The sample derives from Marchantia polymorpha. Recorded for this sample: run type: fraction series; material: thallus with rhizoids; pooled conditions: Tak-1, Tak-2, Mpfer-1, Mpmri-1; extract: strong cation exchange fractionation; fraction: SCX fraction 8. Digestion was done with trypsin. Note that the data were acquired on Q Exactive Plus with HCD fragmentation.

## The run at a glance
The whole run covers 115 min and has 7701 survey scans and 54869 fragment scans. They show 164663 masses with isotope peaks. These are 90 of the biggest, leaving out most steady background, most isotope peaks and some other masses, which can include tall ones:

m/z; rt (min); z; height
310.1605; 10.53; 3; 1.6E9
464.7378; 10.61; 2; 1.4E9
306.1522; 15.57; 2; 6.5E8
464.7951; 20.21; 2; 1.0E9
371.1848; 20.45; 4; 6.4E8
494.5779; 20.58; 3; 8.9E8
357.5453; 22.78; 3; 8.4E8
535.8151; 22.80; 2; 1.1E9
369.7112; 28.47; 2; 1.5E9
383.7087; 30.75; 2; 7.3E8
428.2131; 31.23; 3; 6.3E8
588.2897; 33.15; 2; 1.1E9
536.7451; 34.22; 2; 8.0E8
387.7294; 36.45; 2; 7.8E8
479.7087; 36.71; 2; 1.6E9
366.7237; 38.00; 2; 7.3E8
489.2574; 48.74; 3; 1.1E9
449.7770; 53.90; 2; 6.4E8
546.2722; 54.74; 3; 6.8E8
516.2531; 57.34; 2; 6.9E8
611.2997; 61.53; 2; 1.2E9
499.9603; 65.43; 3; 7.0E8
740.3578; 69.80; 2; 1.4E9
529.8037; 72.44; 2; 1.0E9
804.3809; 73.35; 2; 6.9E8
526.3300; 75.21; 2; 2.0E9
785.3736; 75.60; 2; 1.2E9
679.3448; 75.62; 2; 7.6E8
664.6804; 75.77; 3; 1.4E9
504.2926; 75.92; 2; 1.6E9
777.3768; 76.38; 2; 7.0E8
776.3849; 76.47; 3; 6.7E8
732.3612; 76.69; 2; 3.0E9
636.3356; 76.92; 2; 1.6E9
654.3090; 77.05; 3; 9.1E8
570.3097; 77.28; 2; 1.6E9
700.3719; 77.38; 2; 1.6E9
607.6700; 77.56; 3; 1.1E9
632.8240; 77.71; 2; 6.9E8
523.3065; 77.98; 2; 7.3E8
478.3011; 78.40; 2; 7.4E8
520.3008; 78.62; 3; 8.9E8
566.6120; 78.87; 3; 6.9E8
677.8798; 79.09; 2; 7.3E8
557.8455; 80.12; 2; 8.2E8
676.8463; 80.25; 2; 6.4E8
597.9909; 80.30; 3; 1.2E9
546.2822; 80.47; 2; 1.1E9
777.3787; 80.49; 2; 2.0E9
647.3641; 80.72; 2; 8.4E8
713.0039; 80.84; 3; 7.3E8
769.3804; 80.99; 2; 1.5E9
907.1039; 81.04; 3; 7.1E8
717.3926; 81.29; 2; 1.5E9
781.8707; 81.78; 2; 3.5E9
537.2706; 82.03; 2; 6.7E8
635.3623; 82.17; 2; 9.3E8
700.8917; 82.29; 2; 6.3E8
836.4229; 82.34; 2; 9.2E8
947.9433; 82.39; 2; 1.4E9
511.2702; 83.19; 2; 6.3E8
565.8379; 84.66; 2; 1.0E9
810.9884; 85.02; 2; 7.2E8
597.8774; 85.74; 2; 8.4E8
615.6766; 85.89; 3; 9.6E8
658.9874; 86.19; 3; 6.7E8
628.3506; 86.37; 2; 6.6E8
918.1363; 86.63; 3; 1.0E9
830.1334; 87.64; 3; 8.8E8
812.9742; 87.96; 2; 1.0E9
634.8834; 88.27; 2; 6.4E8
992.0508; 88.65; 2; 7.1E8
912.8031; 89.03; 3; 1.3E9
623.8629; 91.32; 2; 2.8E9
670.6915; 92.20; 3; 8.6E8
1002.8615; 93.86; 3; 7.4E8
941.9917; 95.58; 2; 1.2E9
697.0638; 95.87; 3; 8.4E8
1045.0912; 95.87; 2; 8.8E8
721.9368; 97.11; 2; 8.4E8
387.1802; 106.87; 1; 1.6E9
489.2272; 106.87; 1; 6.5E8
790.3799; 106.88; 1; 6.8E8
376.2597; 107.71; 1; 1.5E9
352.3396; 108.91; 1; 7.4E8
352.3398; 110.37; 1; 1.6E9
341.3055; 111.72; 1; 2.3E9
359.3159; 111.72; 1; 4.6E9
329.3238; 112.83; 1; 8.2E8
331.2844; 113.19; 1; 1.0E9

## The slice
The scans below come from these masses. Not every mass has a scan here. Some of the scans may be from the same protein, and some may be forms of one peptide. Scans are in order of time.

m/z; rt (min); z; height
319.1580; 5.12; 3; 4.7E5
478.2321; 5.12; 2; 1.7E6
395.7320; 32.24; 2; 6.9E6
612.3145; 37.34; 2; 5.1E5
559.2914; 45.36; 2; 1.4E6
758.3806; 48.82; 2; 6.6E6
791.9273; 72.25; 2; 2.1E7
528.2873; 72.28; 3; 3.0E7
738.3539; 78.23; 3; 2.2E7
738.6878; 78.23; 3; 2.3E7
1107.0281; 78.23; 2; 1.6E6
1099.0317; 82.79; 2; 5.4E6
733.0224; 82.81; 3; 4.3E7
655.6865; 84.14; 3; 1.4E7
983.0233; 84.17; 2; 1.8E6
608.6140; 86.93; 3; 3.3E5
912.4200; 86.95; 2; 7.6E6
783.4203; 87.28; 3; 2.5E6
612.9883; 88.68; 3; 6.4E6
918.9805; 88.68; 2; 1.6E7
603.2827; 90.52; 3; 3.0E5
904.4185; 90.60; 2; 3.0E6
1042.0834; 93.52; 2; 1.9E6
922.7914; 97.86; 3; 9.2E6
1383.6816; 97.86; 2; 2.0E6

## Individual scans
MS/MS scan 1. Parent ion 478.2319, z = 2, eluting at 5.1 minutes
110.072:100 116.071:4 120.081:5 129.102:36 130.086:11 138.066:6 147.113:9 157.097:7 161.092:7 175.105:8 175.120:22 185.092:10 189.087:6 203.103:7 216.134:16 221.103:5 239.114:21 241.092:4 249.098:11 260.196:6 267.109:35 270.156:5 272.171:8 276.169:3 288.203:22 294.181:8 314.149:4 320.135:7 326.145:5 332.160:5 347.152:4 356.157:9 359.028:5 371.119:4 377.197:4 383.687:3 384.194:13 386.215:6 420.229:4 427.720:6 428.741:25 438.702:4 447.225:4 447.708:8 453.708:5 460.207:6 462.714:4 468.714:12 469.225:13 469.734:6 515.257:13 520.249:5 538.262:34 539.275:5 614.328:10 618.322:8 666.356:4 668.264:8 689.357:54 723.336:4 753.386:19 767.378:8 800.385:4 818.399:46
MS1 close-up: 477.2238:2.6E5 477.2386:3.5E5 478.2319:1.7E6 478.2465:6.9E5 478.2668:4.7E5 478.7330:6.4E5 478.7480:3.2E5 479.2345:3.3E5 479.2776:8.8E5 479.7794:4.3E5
Peak annotations: 175.120 = y1, 288.203 = y2, 618.322 = y5, 689.357 = y6, 818.399 = y7, 267.109 = b2, 668.264 = b6, 800.385 = y7-H2O, 249.098 = b2-H2O, 320.135 = b3-H2O, 239.114 = a2, 469.225 = precursor-H2O++, 110.072 = immonium H
Proposed peptide: HEASNEIR 99%
From: Uncharacterized protein (Mp_1g14860, A0AAF6AQ96)

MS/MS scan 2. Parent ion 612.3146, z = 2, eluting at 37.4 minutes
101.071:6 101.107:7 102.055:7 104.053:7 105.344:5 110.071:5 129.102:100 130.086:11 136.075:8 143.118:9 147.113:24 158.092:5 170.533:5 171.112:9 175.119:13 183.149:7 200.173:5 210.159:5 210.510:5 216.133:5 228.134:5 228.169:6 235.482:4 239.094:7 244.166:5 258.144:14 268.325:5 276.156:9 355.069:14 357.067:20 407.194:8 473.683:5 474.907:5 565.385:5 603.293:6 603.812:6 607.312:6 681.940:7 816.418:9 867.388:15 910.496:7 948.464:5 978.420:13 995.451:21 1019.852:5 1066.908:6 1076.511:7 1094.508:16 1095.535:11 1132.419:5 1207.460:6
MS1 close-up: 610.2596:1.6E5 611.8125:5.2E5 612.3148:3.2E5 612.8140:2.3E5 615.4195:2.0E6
Peak annotations: 147.113 = y1, 276.156 = y2, 407.194 = y3, 607.312 = y5, 867.388 = y7, 995.451 = y8, 1094.508 = y9, 228.169 = b2, 816.418 = b7, 1076.511 = b9, 129.102 = y1-H2O, 130.086 = y1-NH3, 258.144 = y2-H2O, 978.420 = y8-NH3, 210.159 = b2-H2O, 101.107 = a1, 200.173 = a2, 603.293 = precursor-NH3++, 101.071 = immonium Q, 102.055 = immonium E, 104.053 = immonium M
Proposed peptide: KVQEMSIMEK via the M+1 peak 99%
From: Uncharacterized protein (Mp_1g14860, A0AAF6AQ96)

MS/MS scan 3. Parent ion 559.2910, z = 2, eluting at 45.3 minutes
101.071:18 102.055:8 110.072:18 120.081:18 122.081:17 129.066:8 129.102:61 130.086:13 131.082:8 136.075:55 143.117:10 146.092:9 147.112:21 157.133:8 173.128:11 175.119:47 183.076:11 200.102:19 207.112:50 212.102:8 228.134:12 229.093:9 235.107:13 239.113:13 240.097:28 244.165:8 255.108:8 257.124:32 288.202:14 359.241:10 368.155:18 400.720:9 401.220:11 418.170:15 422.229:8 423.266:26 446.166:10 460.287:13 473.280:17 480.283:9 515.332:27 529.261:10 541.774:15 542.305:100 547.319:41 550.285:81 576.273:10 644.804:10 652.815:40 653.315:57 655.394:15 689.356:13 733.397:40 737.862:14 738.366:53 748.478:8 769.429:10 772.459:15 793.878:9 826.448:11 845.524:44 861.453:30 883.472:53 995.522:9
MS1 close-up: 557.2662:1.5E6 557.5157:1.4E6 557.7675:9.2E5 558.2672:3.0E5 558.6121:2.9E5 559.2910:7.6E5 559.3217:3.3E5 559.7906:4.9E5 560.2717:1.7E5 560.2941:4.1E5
Peak annotations: 175.119 = y1, 288.202 = y2, 359.241 = y3, 460.287 = y4, 547.319 = y5, 733.397 = y6, 861.453 = y7, 257.124 = b2, 422.229 = y7-H2O++, 239.113 = b2-H2O, 240.097 = b2-NH3, 368.155 = b3-NH3, 101.071 = a1, 550.285 = precursor-H2O++
Proposed peptide: QQQWSTAIR 99%
From: Uncharacterized protein (Mp_1g14860, A0AAF6AQ96)

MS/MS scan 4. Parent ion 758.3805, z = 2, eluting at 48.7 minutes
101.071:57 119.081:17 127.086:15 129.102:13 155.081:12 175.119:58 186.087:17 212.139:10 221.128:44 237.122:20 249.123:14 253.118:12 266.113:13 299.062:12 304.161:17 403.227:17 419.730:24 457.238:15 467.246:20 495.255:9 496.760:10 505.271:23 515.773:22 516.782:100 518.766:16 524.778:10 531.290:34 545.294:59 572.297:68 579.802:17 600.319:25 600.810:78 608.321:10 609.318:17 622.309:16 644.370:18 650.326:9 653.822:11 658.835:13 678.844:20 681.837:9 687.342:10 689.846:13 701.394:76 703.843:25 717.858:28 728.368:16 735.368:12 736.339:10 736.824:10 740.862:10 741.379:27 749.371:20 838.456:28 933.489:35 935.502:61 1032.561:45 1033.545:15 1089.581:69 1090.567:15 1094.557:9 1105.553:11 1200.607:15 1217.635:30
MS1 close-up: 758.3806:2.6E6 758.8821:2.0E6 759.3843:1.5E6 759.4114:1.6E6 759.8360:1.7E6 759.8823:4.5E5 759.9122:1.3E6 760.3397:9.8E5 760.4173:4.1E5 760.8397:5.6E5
Peak annotations: nothing assigned
Proposed peptide: no peptide assigned

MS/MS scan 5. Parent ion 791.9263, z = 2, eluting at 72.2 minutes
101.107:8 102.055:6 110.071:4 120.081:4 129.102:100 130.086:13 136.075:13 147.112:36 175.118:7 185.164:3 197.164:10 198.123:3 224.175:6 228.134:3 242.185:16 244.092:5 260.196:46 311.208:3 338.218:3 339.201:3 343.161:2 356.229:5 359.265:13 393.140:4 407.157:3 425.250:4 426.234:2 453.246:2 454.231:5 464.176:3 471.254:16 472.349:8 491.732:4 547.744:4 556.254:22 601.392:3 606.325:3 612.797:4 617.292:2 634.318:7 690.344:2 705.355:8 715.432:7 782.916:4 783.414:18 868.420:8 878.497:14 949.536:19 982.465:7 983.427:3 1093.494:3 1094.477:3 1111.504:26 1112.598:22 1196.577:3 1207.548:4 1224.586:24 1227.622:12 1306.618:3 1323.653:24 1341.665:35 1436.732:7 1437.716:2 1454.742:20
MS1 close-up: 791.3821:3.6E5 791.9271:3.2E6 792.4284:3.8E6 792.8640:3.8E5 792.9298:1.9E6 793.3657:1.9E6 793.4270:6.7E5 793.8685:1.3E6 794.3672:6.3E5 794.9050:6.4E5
Peak annotations: 147.112 = y1, 260.196 = y2, 359.265 = y3, 472.349 = y4, 601.392 = y5, 715.432 = y6, 878.497 = y7, 949.536 = y8, 1112.598 = y9, 1227.622 = y10, 1341.665 = y11, 1454.742 = y12, 242.185 = b2, 356.229 = b3, 471.254 = b4, 634.318 = b5, 705.355 = b6, 868.420 = b7, 982.465 = b8, 491.732 = b8++, 1111.504 = b9, 556.254 = b9++, 1224.586 = b10, 612.797 = b10++, 1323.653 = b11, 1436.732 = b12, 129.102 = y1-H2O, 130.086 = y1-NH3, 1437.716 = y12-NH3, 224.175 = b2-H2O, 338.218 = b3-H2O, 339.201 = b3-NH3, 453.246 = b4-H2O, 454.231 = b4-NH3, 617.292 = b5-NH3, 1093.494 = b9-H2O, 1094.477 = b9-NH3, 547.744 = b9-NH3++, 1306.618 = b11-NH3, 101.107 = a1, 606.325 = a5, 782.916 = precursor-H2O++, 783.414 = precursor-NH3++, 228.134 = int(LN), 244.092 = int(NE), 343.161 = int(LND), 393.140 = int(NDY), 407.157 = int(YNE), 464.176 = int(NDYA), 102.055 = immonium E, 136.075 = immonium Y
Proposed peptide: KLNDYAYNELVLK 99%
From: Amidohydrolase-related domain-containing protein (Mp_7g01790, A0AAF6BV55)

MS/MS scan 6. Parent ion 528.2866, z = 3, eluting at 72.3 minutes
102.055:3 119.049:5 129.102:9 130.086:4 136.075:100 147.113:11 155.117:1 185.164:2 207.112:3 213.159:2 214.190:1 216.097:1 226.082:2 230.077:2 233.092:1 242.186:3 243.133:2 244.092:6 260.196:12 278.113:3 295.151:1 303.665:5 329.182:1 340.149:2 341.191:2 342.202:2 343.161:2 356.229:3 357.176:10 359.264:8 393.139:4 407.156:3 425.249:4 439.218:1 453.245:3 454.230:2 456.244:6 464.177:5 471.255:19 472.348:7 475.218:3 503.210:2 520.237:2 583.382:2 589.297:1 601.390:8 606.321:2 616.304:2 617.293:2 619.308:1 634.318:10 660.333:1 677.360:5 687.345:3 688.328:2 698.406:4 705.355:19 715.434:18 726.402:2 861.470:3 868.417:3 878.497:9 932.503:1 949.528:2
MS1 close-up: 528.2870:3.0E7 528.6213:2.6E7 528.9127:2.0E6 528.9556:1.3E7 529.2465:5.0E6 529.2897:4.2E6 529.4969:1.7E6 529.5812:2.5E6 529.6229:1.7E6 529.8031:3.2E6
The same neutral mass as scan 5, at another charge and at about the same time. The peaks in common include that scan's y1, y2, y3, y4, y5, y6, y7 and y8.
Peak annotations: 147.113 = y1, 260.196 = y2, 359.264 = y3, 472.348 = y4, 601.390 = y5, 715.434 = y6, 878.497 = y7, 949.528 = y8, 242.186 = b2, 356.229 = b3, 471.255 = b4, 634.318 = b5, 705.355 = b6, 868.417 = b7, 129.102 = y1-H2O, 130.086 = y1-NH3, 583.382 = y5-H2O, 698.406 = y6-NH3, 861.470 = y7-NH3, 932.503 = y8-NH3, 453.245 = b4-H2O, 454.230 = b4-NH3, 616.304 = b5-H2O, 617.293 = b5-NH3, 687.345 = b6-H2O, 688.328 = b6-NH3, 214.190 = a2, 606.321 = a5, 677.360 = a6, 185.164 = int(LV-CO), 213.159 = int(LV), 216.097 = int(NE-CO), 226.082 = int(NE-H2O), 230.077 = int(ND), 243.133 = int(EL), 244.092 = int(NE), 278.113 = int(YN), 342.202 = int(ELV), 343.161 = int(LND), 357.176 = int(NEL), 393.139 = int(NDY), 407.156 = int(YNE), 456.244 = int(NELV), 464.177 = int(NDYA), 520.237 = int(YNEL), 102.055 = immonium E, 136.075 = immonium Y
Proposed peptide: KLNDYAYNELVLK 99%
From: Amidohydrolase-related domain-containing protein (Mp_7g01790, A0AAF6BV55)

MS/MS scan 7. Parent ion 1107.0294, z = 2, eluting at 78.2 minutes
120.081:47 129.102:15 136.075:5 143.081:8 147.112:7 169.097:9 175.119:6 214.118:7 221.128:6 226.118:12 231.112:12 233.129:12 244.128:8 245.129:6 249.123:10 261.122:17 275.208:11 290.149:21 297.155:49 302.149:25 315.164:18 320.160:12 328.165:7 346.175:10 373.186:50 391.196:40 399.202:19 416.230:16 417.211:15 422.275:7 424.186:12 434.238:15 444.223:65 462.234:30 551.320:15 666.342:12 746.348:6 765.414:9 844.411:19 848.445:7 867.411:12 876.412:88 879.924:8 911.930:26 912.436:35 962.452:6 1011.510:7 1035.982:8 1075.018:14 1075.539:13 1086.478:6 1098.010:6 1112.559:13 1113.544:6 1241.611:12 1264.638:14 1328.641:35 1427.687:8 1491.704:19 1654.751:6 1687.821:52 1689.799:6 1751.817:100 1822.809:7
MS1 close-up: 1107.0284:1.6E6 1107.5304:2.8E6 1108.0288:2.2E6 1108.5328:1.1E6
Peak annotations: 147.112 = y1, 275.208 = y2, 422.275 = y3, 551.320 = y4, 666.342 = y5, 765.414 = y6, 912.436 = y7, 1011.510 = y8, 1112.559 = y9, 1241.611 = y10, 1328.641 = y11, 1491.704 = y12, 746.348 = y12++, 1654.751 = y13, 1751.817 = y14, 876.412 = y14++, 911.930 = y15++, 962.452 = y16++, 1035.982 = y17++, 143.081 = b2, 290.149 = b3, 391.196 = b4, 462.234 = b5, 129.102 = y1-H2O, 848.445 = y7-CH4SO, 1264.638 = y11-CH4SO, 1687.821 = y14-CH4SO, 844.411 = y14-CH4SO++, 373.186 = b4-H2O, 444.223 = b5-H2O, 867.411 = b8-H2O, 434.238 = a5, 1075.018 = precursor-CH4SO++, 1098.010 = precursor-H2O++, 169.097 = int(AP), 221.128 = int(FT-CO), 231.112 = int(FT-H2O), 233.129 = int(PY-CO), 249.123 = int(FT), 261.122 = int(PY), 302.149 = int(AFT-H2O), 320.160 = int(AFT), 417.211 = int(FTAP), 424.186 = int(PYY), 120.081 = immonium F, 136.075 = immonium Y
Proposed peptide: AAFTAPYYSETVM(+15.99)VDEFKK 99%
From: Amidohydrolase-related domain-containing protein (Mp_7g01790, A0AAF6BV55)

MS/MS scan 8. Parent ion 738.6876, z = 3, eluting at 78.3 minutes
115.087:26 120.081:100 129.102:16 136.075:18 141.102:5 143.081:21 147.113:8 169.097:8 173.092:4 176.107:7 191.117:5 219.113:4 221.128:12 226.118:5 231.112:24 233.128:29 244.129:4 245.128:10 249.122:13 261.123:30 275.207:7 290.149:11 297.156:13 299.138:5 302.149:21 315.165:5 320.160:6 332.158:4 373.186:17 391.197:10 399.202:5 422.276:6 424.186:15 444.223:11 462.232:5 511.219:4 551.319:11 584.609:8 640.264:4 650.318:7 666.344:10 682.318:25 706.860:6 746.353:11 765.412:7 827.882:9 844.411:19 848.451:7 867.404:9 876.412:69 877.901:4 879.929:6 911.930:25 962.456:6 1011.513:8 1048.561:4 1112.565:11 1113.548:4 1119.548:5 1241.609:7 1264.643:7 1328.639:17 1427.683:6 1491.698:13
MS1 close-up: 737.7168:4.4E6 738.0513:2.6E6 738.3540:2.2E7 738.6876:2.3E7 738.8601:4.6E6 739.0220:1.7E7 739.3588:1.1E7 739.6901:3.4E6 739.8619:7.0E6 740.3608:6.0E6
Peak annotations: 147.113 = y1, 275.207 = y2, 422.276 = y3, 551.319 = y4, 666.344 = y5, 765.412 = y6, 1011.513 = y8, 1112.565 = y9, 1241.609 = y10, 1328.639 = y11, 1491.698 = y12, 746.353 = y12++, 827.882 = y13++, 876.412 = y14++, 911.930 = y15++, 962.456 = y16++, 143.081 = b2, 290.149 = b3, 391.197 = b4, 462.232 = b5, 129.102 = y1-H2O, 848.451 = y7-CH4SO, 1048.561 = y9-CH4SO, 1264.643 = y11-CH4SO, 844.411 = y14-CH4SO++, 879.929 = y15-CH4SO++, 373.186 = b4-H2O, 444.223 = b5-H2O, 867.404 = b8-H2O, 115.087 = a2, 141.102 = int(AP-CO), 169.097 = int(AP), 173.092 = int(TA), 191.117 = int(AF-CO), 219.113 = int(AF), 221.128 = int(FT-CO), 231.112 = int(FT-H2O), 233.128 = int(PY-CO), 249.122 = int(FT), 261.123 = int(PY), 302.149 = int(AFT-H2O), 320.160 = int(AFT), 332.158 = int(APY), 424.186 = int(PYY), 511.219 = int(PYYS), 640.264 = int(PYYSE), 120.081 = immonium F, 136.075 = immonium Y
Proposed peptide: AAFTAPYYSETVM(+15.99)VDEFKK via the M+1 peak 99%
From: Amidohydrolase-related domain-containing protein (Mp_7g01790, A0AAF6BV55)

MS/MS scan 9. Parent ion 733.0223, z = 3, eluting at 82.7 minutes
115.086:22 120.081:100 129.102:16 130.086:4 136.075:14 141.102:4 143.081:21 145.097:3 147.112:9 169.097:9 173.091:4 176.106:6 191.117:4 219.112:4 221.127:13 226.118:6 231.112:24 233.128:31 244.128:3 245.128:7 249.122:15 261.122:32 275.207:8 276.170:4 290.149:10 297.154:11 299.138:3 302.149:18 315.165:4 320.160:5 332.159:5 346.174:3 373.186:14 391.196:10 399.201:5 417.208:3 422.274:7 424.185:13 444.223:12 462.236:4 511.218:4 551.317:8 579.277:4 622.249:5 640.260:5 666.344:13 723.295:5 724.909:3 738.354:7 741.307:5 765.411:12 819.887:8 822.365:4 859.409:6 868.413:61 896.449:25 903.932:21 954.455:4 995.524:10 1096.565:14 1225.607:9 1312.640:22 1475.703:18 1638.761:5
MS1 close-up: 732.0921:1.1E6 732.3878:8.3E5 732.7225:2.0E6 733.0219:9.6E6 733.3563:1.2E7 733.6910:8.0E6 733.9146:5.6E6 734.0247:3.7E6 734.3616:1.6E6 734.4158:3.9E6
Against scan 7, the neutral mass is about 16.00 Da lighter. Recurring here: that scan's b4, b5, y1, y2, y3, y4, y5 and y6. Moved by the same mass: scan 7's y7 to 896.449, y8 to 995.524, y9 to 1096.565, y10 to 1225.607, y11 to 1312.640.
Peak annotations: 147.112 = y1, 275.207 = y2, 422.274 = y3, 551.317 = y4, 666.344 = y5, 765.411 = y6, 896.449 = y7, 995.524 = y8, 1096.565 = y9, 1225.607 = y10, 1312.640 = y11, 1475.703 = y12, 738.354 = y12++, 1638.761 = y13, 819.887 = y13++, 868.413 = y14++, 903.932 = y15++, 954.455 = y16++, 143.081 = b2, 290.149 = b3, 391.196 = b4, 462.236 = b5, 129.102 = y1-H2O, 130.086 = y1-NH3, 859.409 = y14-H2O++, 373.186 = b4-H2O, 444.223 = b5-H2O, 115.086 = a2, 141.102 = int(AP-CO), 145.097 = int(TA-CO), 169.097 = int(AP), 173.091 = int(TA), 191.117 = int(AF-CO), 219.112 = int(AF), 221.127 = int(FT-CO), 231.112 = int(FT-H2O), 233.128 = int(PY-CO), 249.122 = int(FT), 261.122 = int(PY), 276.170 = int(FK), 302.149 = int(AFT-H2O), 320.160 = int(AFT), 332.159 = int(APY), 417.208 = int(FTAP), 424.185 = int(PYY), 511.218 = int(PYYS), 640.260 = int(PYYSE), 741.307 = int(PYYSET), 120.081 = immonium F, 136.075 = immonium Y
Proposed peptide: AAFTAPYYSETVMVDEFKK 99%
From: Amidohydrolase-related domain-containing protein (Mp_7g01790, A0AAF6BV55)

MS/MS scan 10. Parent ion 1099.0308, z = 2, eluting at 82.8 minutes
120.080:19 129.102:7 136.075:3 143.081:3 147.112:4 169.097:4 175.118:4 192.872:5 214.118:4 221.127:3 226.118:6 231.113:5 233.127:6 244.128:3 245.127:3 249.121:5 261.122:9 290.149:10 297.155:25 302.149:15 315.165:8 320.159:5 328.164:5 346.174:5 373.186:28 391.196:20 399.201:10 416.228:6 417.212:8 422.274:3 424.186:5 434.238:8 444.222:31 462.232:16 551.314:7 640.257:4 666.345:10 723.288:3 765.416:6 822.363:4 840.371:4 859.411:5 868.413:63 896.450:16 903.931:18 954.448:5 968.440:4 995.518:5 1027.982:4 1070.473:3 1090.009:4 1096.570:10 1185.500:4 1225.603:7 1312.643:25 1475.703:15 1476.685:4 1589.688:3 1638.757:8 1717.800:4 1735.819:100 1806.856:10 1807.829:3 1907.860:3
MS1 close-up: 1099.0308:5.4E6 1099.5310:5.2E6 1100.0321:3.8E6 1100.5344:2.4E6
The same neutral mass as scan 9, at another charge and at about the same time. Shared peaks include that scan's y9, y10, y11, y12, y13, y14++, y15++ and y16++.
Peak annotations: 147.112 = y1, 422.274 = y3, 551.314 = y4, 666.345 = y5, 765.416 = y6, 896.450 = y7, 995.518 = y8, 1096.570 = y9, 1225.603 = y10, 1312.643 = y11, 1475.703 = y12, 1638.757 = y13, 1735.819 = y14, 868.413 = y14++, 1806.856 = y15, 903.931 = y15++, 954.448 = y16++, 1027.982 = y17++, 143.081 = b2, 290.149 = b3, 391.196 = b4, 462.232 = b5, 129.102 = y1-H2O, 1717.800 = y14-H2O, 859.411 = y14-H2O++, 373.186 = b4-H2O, 444.222 = b5-H2O, 434.238 = a5, 1090.009 = precursor-H2O++, 169.097 = int(AP), 221.127 = int(FT-CO), 231.113 = int(FT-H2O), 233.127 = int(PY-CO), 249.121 = int(FT), 261.122 = int(PY), 302.149 = int(AFT-H2O), 320.159 = int(AFT), 417.212 = int(FTAP), 424.186 = int(PYY), 640.257 = int(PYYSE), 120.080 = immonium F, 136.075 = immonium Y
Proposed peptide: AAFTAPYYSETVMVDEFKK 99%
From: Amidohydrolase-related domain-containing protein (Mp_7g01790, A0AAF6BV55)

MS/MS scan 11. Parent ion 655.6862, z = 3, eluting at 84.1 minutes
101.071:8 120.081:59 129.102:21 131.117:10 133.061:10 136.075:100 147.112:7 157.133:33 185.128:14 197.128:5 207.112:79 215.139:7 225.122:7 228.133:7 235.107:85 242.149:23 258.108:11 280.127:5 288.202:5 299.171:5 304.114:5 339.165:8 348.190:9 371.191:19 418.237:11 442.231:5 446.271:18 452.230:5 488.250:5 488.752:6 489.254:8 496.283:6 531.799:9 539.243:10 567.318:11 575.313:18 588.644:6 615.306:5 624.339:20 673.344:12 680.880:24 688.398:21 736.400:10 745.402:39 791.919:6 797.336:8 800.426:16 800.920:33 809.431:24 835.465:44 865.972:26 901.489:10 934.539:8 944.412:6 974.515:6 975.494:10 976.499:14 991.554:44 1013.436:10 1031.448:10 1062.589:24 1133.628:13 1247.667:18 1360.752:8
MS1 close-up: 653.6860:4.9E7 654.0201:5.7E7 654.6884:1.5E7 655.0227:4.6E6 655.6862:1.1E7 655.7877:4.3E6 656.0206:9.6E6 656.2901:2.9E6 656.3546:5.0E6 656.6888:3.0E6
Peak annotations: 147.112 = y1, 446.271 = y4, 575.313 = y5, 688.398 = y6, 835.465 = y7, 418.237 = y7++, 934.539 = y8, 991.554 = y9, 496.283 = y9++, 1062.589 = y10, 531.799 = y10++, 1133.628 = y11, 567.318 = y11++, 1247.667 = y12, 624.339 = y12++, 1360.752 = y13, 680.880 = y13++, 745.402 = y14++, 809.431 = y15++, 865.972 = y16++, 901.489 = y17++, 235.107 = b2, 348.190 = b3, 129.102 = y1-H2O, 736.400 = y14-H2O++, 800.426 = y15-H2O++, 800.920 = y15-NH3++, 207.112 = a2, 157.133 = int(AL-CO), 185.128 = int(AL), 228.133 = int(LN), 242.149 = int(LQ), 258.108 = int(QE), 299.171 = int(LNA), 371.191 = int(LQE), 442.231 = int(ALQE), 101.071 = immonium Q, 120.081 = immonium F, 136.075 = immonium Y
Proposed peptide: YALQELNAAGVFLEGNKK 99%
From: Amidohydrolase-related domain-containing protein (Mp_7g01790, A0AAF6BV55)

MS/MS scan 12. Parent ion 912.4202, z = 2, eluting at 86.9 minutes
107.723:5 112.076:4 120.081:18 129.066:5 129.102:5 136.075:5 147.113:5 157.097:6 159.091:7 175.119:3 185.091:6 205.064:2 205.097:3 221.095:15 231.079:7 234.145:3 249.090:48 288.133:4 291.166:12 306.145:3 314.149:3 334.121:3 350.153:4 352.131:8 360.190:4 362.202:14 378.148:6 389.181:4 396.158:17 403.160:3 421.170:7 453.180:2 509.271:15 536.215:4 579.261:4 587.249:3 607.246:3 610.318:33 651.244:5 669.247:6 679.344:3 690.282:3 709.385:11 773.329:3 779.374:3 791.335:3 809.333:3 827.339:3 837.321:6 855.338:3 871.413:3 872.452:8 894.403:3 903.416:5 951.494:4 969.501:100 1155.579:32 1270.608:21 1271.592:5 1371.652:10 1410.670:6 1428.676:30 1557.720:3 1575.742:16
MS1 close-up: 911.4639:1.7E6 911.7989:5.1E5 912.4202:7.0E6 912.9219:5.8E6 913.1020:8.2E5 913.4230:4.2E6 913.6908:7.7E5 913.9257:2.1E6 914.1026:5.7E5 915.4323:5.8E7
Peak annotations: 147.113 = y1, 234.145 = y2, 291.166 = y3, 362.202 = y4, 509.271 = y5, 610.318 = y6, 709.385 = y7, 872.452 = y8, 969.501 = y9, 1155.579 = y10, 1270.608 = y11, 1371.652 = y12, 1428.676 = y13, 1575.742 = y14, 249.090 = b2, 396.158 = b3, 453.180 = b4, 669.247 = b6, 855.338 = b7, 129.102 = y1-H2O, 951.494 = y9-H2O, 1410.670 = y13-H2O, 1557.720 = y14-H2O, 779.374 = y14-H2O++, 185.091 = b2-CH4SO, 231.079 = b2-H2O, 378.148 = b3-H2O, 389.181 = b4-CH4SO, 536.215 = b5-H2O, 651.244 = b6-H2O, 791.335 = b7-CH4SO, 837.321 = b7-H2O, 221.095 = a2, 827.339 = a7, 903.416 = precursor-H2O++, 129.066 = int(AG), 205.097 = int(FG), 288.133 = int(TFG-H2O), 306.145 = int(TFG), 360.190 = int(PYV), 403.160 = int(TDW), 421.170 = int(FGTD), 679.344 = int(PYVTFA), 120.081 = immonium F, 136.075 = immonium Y, 159.091 = immonium W
Proposed peptide: M(+15.99)TFGTDWPYVTFAGSK 99%
From: Amidohydrolase-related domain-containing protein (Mp_7g01790, A0AAF6BV55)

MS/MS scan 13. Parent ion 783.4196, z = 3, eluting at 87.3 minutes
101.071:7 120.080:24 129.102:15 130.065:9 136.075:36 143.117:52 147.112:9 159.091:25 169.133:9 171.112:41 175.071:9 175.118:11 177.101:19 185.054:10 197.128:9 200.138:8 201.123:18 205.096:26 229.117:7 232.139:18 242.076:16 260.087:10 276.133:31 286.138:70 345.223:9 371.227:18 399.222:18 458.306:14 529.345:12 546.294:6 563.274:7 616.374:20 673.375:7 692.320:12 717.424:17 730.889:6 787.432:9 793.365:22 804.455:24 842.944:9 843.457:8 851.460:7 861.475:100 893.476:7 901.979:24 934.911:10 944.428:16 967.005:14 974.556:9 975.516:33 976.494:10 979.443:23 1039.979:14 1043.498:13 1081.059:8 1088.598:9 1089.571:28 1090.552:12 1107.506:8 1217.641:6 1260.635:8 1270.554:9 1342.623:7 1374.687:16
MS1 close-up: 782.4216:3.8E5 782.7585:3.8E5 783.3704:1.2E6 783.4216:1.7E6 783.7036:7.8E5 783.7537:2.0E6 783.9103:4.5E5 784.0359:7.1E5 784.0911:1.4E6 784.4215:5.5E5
Peak annotations: 175.118 = y1, 232.139 = y2, 345.223 = y3, 458.306 = y4, 529.345 = y5, 616.374 = y6, 717.424 = y7, 804.455 = y8, 861.475 = y9, 974.556 = y10, 1088.598 = y11, 1217.641 = y12, 673.375 = y13++, 730.889 = y14++, 787.432 = y15++, 851.460 = y16++, 901.979 = y17++, 975.516 = y18++, 1089.571 = y20++, 171.112 = b2, 286.138 = b3, 399.222 = b4, 546.294 = b5, 1260.635 = b11, 1374.687 = b12, 843.457 = y9-H2O, 842.944 = y16-NH3++, 893.476 = y17-NH3++, 967.005 = y18-NH3++, 1081.059 = y20-NH3++, 143.117 = a2, 371.227 = a4, 201.123 = int(DI-CO), 229.117 = int(DI), 101.071 = immonium Q, 120.080 = immonium F
Proposed peptide: AVDIFTQLDKENIGSTSALIGR 99%
From: Uncharacterized protein (Mp_1g14860, A0AAF6AQ96)
Further peaks fit a co-eluting peptide: GFAVGDPVYTAYQWTENSSGAK/3 at m/z 783.37, with 147.112 = y1, 205.096 = b2, 276.133 = b3, 563.274 = y6, 692.320 = y7, 793.365 = y8, 979.443 = y9, 1107.506 = y10

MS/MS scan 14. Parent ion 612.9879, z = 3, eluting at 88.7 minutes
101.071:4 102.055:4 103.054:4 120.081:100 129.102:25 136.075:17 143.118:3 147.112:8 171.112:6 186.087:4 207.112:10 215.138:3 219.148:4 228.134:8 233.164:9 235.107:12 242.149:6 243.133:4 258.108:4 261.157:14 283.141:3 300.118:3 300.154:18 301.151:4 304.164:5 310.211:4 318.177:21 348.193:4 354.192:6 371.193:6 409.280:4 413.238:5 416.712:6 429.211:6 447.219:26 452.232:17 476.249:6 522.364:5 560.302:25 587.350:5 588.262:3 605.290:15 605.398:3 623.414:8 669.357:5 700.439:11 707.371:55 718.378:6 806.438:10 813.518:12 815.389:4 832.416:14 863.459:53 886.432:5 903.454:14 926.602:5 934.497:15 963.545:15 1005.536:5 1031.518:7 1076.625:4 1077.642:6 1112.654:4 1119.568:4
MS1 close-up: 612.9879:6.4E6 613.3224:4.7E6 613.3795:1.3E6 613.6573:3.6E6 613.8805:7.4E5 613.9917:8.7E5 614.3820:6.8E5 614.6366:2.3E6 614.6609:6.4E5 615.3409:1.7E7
Against scan 11, the neutral mass is about 128.09 Da lighter. Shared peaks include scan 11's b2, b3 and y1. Moved by the same mass, divided by the ion's charge: scan 11's y4 to 318.177 (y3 here), y5 to 447.219 (y4 here), y6 to 560.302 (y5 here), y7 to 707.371 (y6 here), y7++ to 354.192 (y6++ here).
Peak annotations: 147.112 = y1, 261.157 = y2, 318.177 = y3, 447.219 = y4, 560.302 = y5, 707.371 = y6, 354.192 = y6++, 806.438 = y7, 863.459 = y8, 934.497 = y9, 1005.536 = y10, 1119.568 = y11, 235.107 = b2, 348.193 = b3, 476.249 = b4, 605.290 = b5, 718.378 = b6, 832.416 = b7, 903.454 = b8, 1031.518 = b10, 129.102 = y1-H2O, 301.151 = y3-NH3, 429.211 = y4-H2O, 588.262 = b5-NH3, 815.389 = b7-NH3, 886.432 = b8-NH3, 207.112 = a2, 186.087 = int(NA), 215.138 = int(EL-CO), 228.134 = int(LN), 242.149 = int(LQ), 243.133 = int(EL), 258.108 = int(QE), 304.164 = int(GVF), 371.193 = int(LQE), 101.071 = immonium Q, 102.055 = immonium E, 120.081 = immonium F, 136.075 = immonium Y
Proposed peptide: YALQELNAAGVFLEGNK 99%
From: Amidohydrolase-related domain-containing protein (Mp_7g01790, A0AAF6BV55)
Further peaks fit a co-eluting peptide: LGELLLNVLNK/2 at m/z 613.38, with 171.112 = b2, 300.154 = b3, 413.238 = b4, 587.350 = y5, 700.439 = y6, 813.518 = y7, 926.602 = y8

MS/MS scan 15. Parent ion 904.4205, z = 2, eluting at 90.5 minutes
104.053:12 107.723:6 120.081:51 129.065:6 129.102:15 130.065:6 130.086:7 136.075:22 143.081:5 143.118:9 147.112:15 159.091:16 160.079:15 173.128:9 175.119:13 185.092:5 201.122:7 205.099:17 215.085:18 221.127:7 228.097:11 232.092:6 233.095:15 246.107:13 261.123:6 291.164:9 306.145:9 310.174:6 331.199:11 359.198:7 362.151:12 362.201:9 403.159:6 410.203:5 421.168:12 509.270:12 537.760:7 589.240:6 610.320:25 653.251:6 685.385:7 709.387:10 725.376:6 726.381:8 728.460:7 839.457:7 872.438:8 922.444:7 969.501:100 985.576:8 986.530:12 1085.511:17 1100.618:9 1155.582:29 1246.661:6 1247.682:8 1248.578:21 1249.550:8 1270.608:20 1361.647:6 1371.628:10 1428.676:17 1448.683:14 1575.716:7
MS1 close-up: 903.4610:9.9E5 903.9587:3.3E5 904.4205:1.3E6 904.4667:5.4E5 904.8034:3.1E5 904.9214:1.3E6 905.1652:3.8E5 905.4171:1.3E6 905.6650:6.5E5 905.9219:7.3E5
Against scan 12, the neutral mass is about 16.00 Da lighter. Shared peaks include that scan's y4, y5, y6, y7, y9, y10, y11 and y13. Moved by the same mass: that scan's b2 to 233.095.
Peak annotations: 147.112 = y1, 291.164 = y3, 362.201 = y4, 509.270 = y5, 610.320 = y6, 709.387 = y7, 969.501 = y9, 1155.582 = y10, 1270.608 = y11, 1428.676 = y13, 233.095 = b2, 129.102 = y1-H2O, 130.086 = y1-NH3, 215.085 = b2-H2O, 362.151 = b3-H2O, 205.099 = a2, 129.065 = int(AG), 173.128 = int(VT-CO), 201.122 = int(VT), 261.123 = int(PY), 306.145 = int(TFG), 403.159 = int(TDW), 421.168 = int(FGTD), 104.053 = immonium M, 120.081 = immonium F, 136.075 = immonium Y, 159.091 = immonium W
Proposed peptide: MTFGTDWPYVTFAGSK 99%
From: Amidohydrolase-related domain-containing protein (Mp_7g01790, A0AAF6BV55)

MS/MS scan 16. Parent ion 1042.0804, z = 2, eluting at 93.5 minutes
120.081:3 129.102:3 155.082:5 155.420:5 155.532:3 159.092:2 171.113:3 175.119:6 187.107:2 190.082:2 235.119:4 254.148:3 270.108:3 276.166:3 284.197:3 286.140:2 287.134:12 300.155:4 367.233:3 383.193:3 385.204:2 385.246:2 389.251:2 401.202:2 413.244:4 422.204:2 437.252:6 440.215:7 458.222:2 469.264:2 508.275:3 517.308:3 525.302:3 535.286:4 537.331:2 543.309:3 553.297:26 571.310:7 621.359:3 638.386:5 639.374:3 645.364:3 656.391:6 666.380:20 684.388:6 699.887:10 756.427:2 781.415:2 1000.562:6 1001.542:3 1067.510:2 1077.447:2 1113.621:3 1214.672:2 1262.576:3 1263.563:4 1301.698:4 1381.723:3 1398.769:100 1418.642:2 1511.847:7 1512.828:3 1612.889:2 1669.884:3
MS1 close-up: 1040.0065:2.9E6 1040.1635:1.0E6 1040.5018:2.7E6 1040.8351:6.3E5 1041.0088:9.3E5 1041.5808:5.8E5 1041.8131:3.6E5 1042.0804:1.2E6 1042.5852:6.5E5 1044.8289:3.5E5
Peak annotations: nothing assigned
Proposed peptide: unidentified

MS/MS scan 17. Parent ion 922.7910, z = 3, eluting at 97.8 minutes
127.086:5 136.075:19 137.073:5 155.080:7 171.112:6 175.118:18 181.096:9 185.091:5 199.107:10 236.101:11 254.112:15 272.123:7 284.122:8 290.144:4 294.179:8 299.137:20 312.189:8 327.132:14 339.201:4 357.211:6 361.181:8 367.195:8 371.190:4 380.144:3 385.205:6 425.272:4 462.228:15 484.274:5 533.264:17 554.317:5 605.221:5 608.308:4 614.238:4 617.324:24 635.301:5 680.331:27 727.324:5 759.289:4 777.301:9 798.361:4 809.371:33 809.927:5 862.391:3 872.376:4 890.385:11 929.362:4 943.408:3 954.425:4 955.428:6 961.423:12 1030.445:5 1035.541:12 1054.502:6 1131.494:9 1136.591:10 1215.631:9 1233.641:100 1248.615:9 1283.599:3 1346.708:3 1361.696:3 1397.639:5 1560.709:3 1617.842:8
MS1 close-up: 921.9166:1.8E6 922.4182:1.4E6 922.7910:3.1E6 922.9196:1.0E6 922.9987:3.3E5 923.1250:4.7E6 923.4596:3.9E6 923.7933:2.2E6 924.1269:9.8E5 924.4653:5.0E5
Peak annotations: 175.118 = y1, 290.144 = y2, 361.181 = y3, 181.096 = y3++, 462.228 = y4, 533.264 = y5, 680.331 = y6, 809.371 = y7, 1035.541 = y9, 1136.591 = y10, 1233.641 = y11, 617.324 = y11++, 1617.842 = y15, 327.132 = b2, 605.221 = b4, 777.301 = b6, 890.385 = b7, 961.423 = b8, 1215.631 = y11-H2O, 759.289 = b6-H2O, 872.376 = b7-H2O, 943.408 = b8-H2O, 1030.445 = b9-H2O, 1131.494 = b10-H2O, 299.137 = a2, 862.391 = a7, 171.112 = int(TP-CO), 185.091 = int(PS), 199.107 = int(TP), 254.112 = int(PSS-H2O), 272.123 = int(PSS), 294.179 = int(LPT-H2O), 312.189 = int(LPT), 357.211 = int(TALA), 380.144 = int(YDT), 385.205 = int(PSSL), 425.272 = int(LPTI), 554.317 = int(PTILE), 136.075 = immonium Y
Proposed peptide: YYYDTALASTPSSLPTILEFATADR 99%
From: Amidohydrolase-related domain-containing protein (Mp_7g01790, A0AAF6BV55)

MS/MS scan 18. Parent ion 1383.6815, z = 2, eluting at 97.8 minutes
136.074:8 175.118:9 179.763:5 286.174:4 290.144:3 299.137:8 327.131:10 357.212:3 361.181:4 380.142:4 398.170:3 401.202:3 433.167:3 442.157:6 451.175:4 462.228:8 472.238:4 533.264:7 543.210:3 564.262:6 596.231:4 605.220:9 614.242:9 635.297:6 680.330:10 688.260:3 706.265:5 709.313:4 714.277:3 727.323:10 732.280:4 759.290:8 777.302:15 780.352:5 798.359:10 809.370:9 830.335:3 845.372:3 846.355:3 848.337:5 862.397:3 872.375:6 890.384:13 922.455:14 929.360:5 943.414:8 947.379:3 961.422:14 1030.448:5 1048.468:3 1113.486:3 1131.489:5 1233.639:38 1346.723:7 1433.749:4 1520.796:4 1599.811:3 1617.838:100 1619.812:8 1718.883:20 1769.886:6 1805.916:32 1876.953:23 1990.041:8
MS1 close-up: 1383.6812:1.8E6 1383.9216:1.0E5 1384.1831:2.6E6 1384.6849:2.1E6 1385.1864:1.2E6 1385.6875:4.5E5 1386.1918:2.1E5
Same neutral mass as scan 17, in a different charge state and at about the same time. Recurring here: scan 17's y2, y3, y4, y5, y6, y7, y11 and y15.
Peak annotations: 175.118 = y1, 290.144 = y2, 361.181 = y3, 462.228 = y4, 533.264 = y5, 680.330 = y6, 809.370 = y7, 922.455 = y8, 1233.639 = y11, 1346.723 = y12, 1433.749 = y13, 1520.796 = y14, 1617.838 = y15, 1718.883 = y16, 1805.916 = y17, 1876.953 = y18, 1990.041 = y19, 327.131 = b2, 605.220 = b4, 706.265 = b5, 777.302 = b6, 890.384 = b7, 961.422 = b8, 688.260 = b5-H2O, 759.290 = b6-H2O, 872.375 = b7-H2O, 943.414 = b8-H2O, 1030.448 = b9-H2O, 1131.489 = b10-H2O, 299.137 = a2, 862.397 = a7, 286.174 = int(TAL), 357.212 = int(TALA), 380.142 = int(YDT), 401.202 = int(DTAL), 442.157 = int(YYD), 136.074 = immonium Y
Proposed peptide: YYYDTALASTPSSLPTILEFATADR 98%
From: Amidohydrolase-related domain-containing protein (Mp_7g01790, A0AAF6BV55)

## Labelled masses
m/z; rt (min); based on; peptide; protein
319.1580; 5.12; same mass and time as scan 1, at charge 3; HEASNEIR; Uncharacterized protein (A0AAF6AQ96)
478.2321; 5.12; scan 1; HEASNEIR; Uncharacterized protein (A0AAF6AQ96)
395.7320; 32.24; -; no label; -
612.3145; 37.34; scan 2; KVQEMSIMEK via the M+1 peak; Uncharacterized protein (A0AAF6AQ96)
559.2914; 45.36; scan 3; QQQWSTAIR; Uncharacterized protein (A0AAF6AQ96)
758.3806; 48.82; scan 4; no label; -
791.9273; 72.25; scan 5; KLNDYAYNELVLK; Amidohydrolase-related domain-containing protein (A0AAF6BV55)
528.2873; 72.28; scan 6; KLNDYAYNELVLK; Amidohydrolase-related domain-containing protein (A0AAF6BV55)
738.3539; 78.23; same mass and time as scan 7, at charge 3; AAFTAPYYSETVM(+15.99)VDEFKK; Amidohydrolase-related domain-containing protein (A0AAF6BV55)
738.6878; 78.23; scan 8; AAFTAPYYSETVM(+15.99)VDEFKK via the M+1 peak; Amidohydrolase-related domain-containing protein (A0AAF6BV55)
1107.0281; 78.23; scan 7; AAFTAPYYSETVM(+15.99)VDEFKK; Amidohydrolase-related domain-containing protein (A0AAF6BV55)
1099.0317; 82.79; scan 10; AAFTAPYYSETVMVDEFKK; Amidohydrolase-related domain-containing protein (A0AAF6BV55)
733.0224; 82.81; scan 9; AAFTAPYYSETVMVDEFKK; Amidohydrolase-related domain-containing protein (A0AAF6BV55)
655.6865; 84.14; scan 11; YALQELNAAGVFLEGNKK; Amidohydrolase-related domain-containing protein (A0AAF6BV55)
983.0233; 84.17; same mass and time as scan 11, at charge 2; YALQELNAAGVFLEGNKK; Amidohydrolase-related domain-containing protein (A0AAF6BV55)
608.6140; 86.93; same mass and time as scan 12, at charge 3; M(+15.99)TFGTDWPYVTFAGSK; Amidohydrolase-related domain-containing protein (A0AAF6BV55)
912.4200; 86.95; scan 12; M(+15.99)TFGTDWPYVTFAGSK; Amidohydrolase-related domain-containing protein (A0AAF6BV55)
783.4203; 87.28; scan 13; AVDIFTQLDKENIGSTSALIGR; Uncharacterized protein (A0AAF6AQ96)
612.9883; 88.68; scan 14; YALQELNAAGVFLEGNK; Amidohydrolase-related domain-containing protein (A0AAF6BV55)
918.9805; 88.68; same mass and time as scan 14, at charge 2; YALQELNAAGVFLEGNK; Amidohydrolase-related domain-containing protein (A0AAF6BV55)
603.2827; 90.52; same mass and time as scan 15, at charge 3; MTFGTDWPYVTFAGSK; Amidohydrolase-related domain-containing protein (A0AAF6BV55)
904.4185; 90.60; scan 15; MTFGTDWPYVTFAGSK; Amidohydrolase-related domain-containing protein (A0AAF6BV55)
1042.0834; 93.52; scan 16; no label; -
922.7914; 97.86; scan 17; YYYDTALASTPSSLPTILEFATADR; Amidohydrolase-related domain-containing protein (A0AAF6BV55)
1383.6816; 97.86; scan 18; YYYDTALASTPSSLPTILEFATADR; Amidohydrolase-related domain-containing protein (A0AAF6BV55)

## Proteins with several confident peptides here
- Scans 1, 2, 3 and 13: 4 peptides of Uncharacterized protein (Mp_1g14860, A0AAF6AQ96). These scans cover residues 21-29, 177-184, 207-228 and 622-631 of its 966 residues.
- Scans 5, 6, 7, 8, 9, 10, 11, 12, 14, 15, 17 and 18: 6 peptides of Amidohydrolase-related domain-containing protein (Mp_7g01790, A0AAF6BV55). These scans cover residues 103-115, 140-157 and 244-303 of its 338 residues.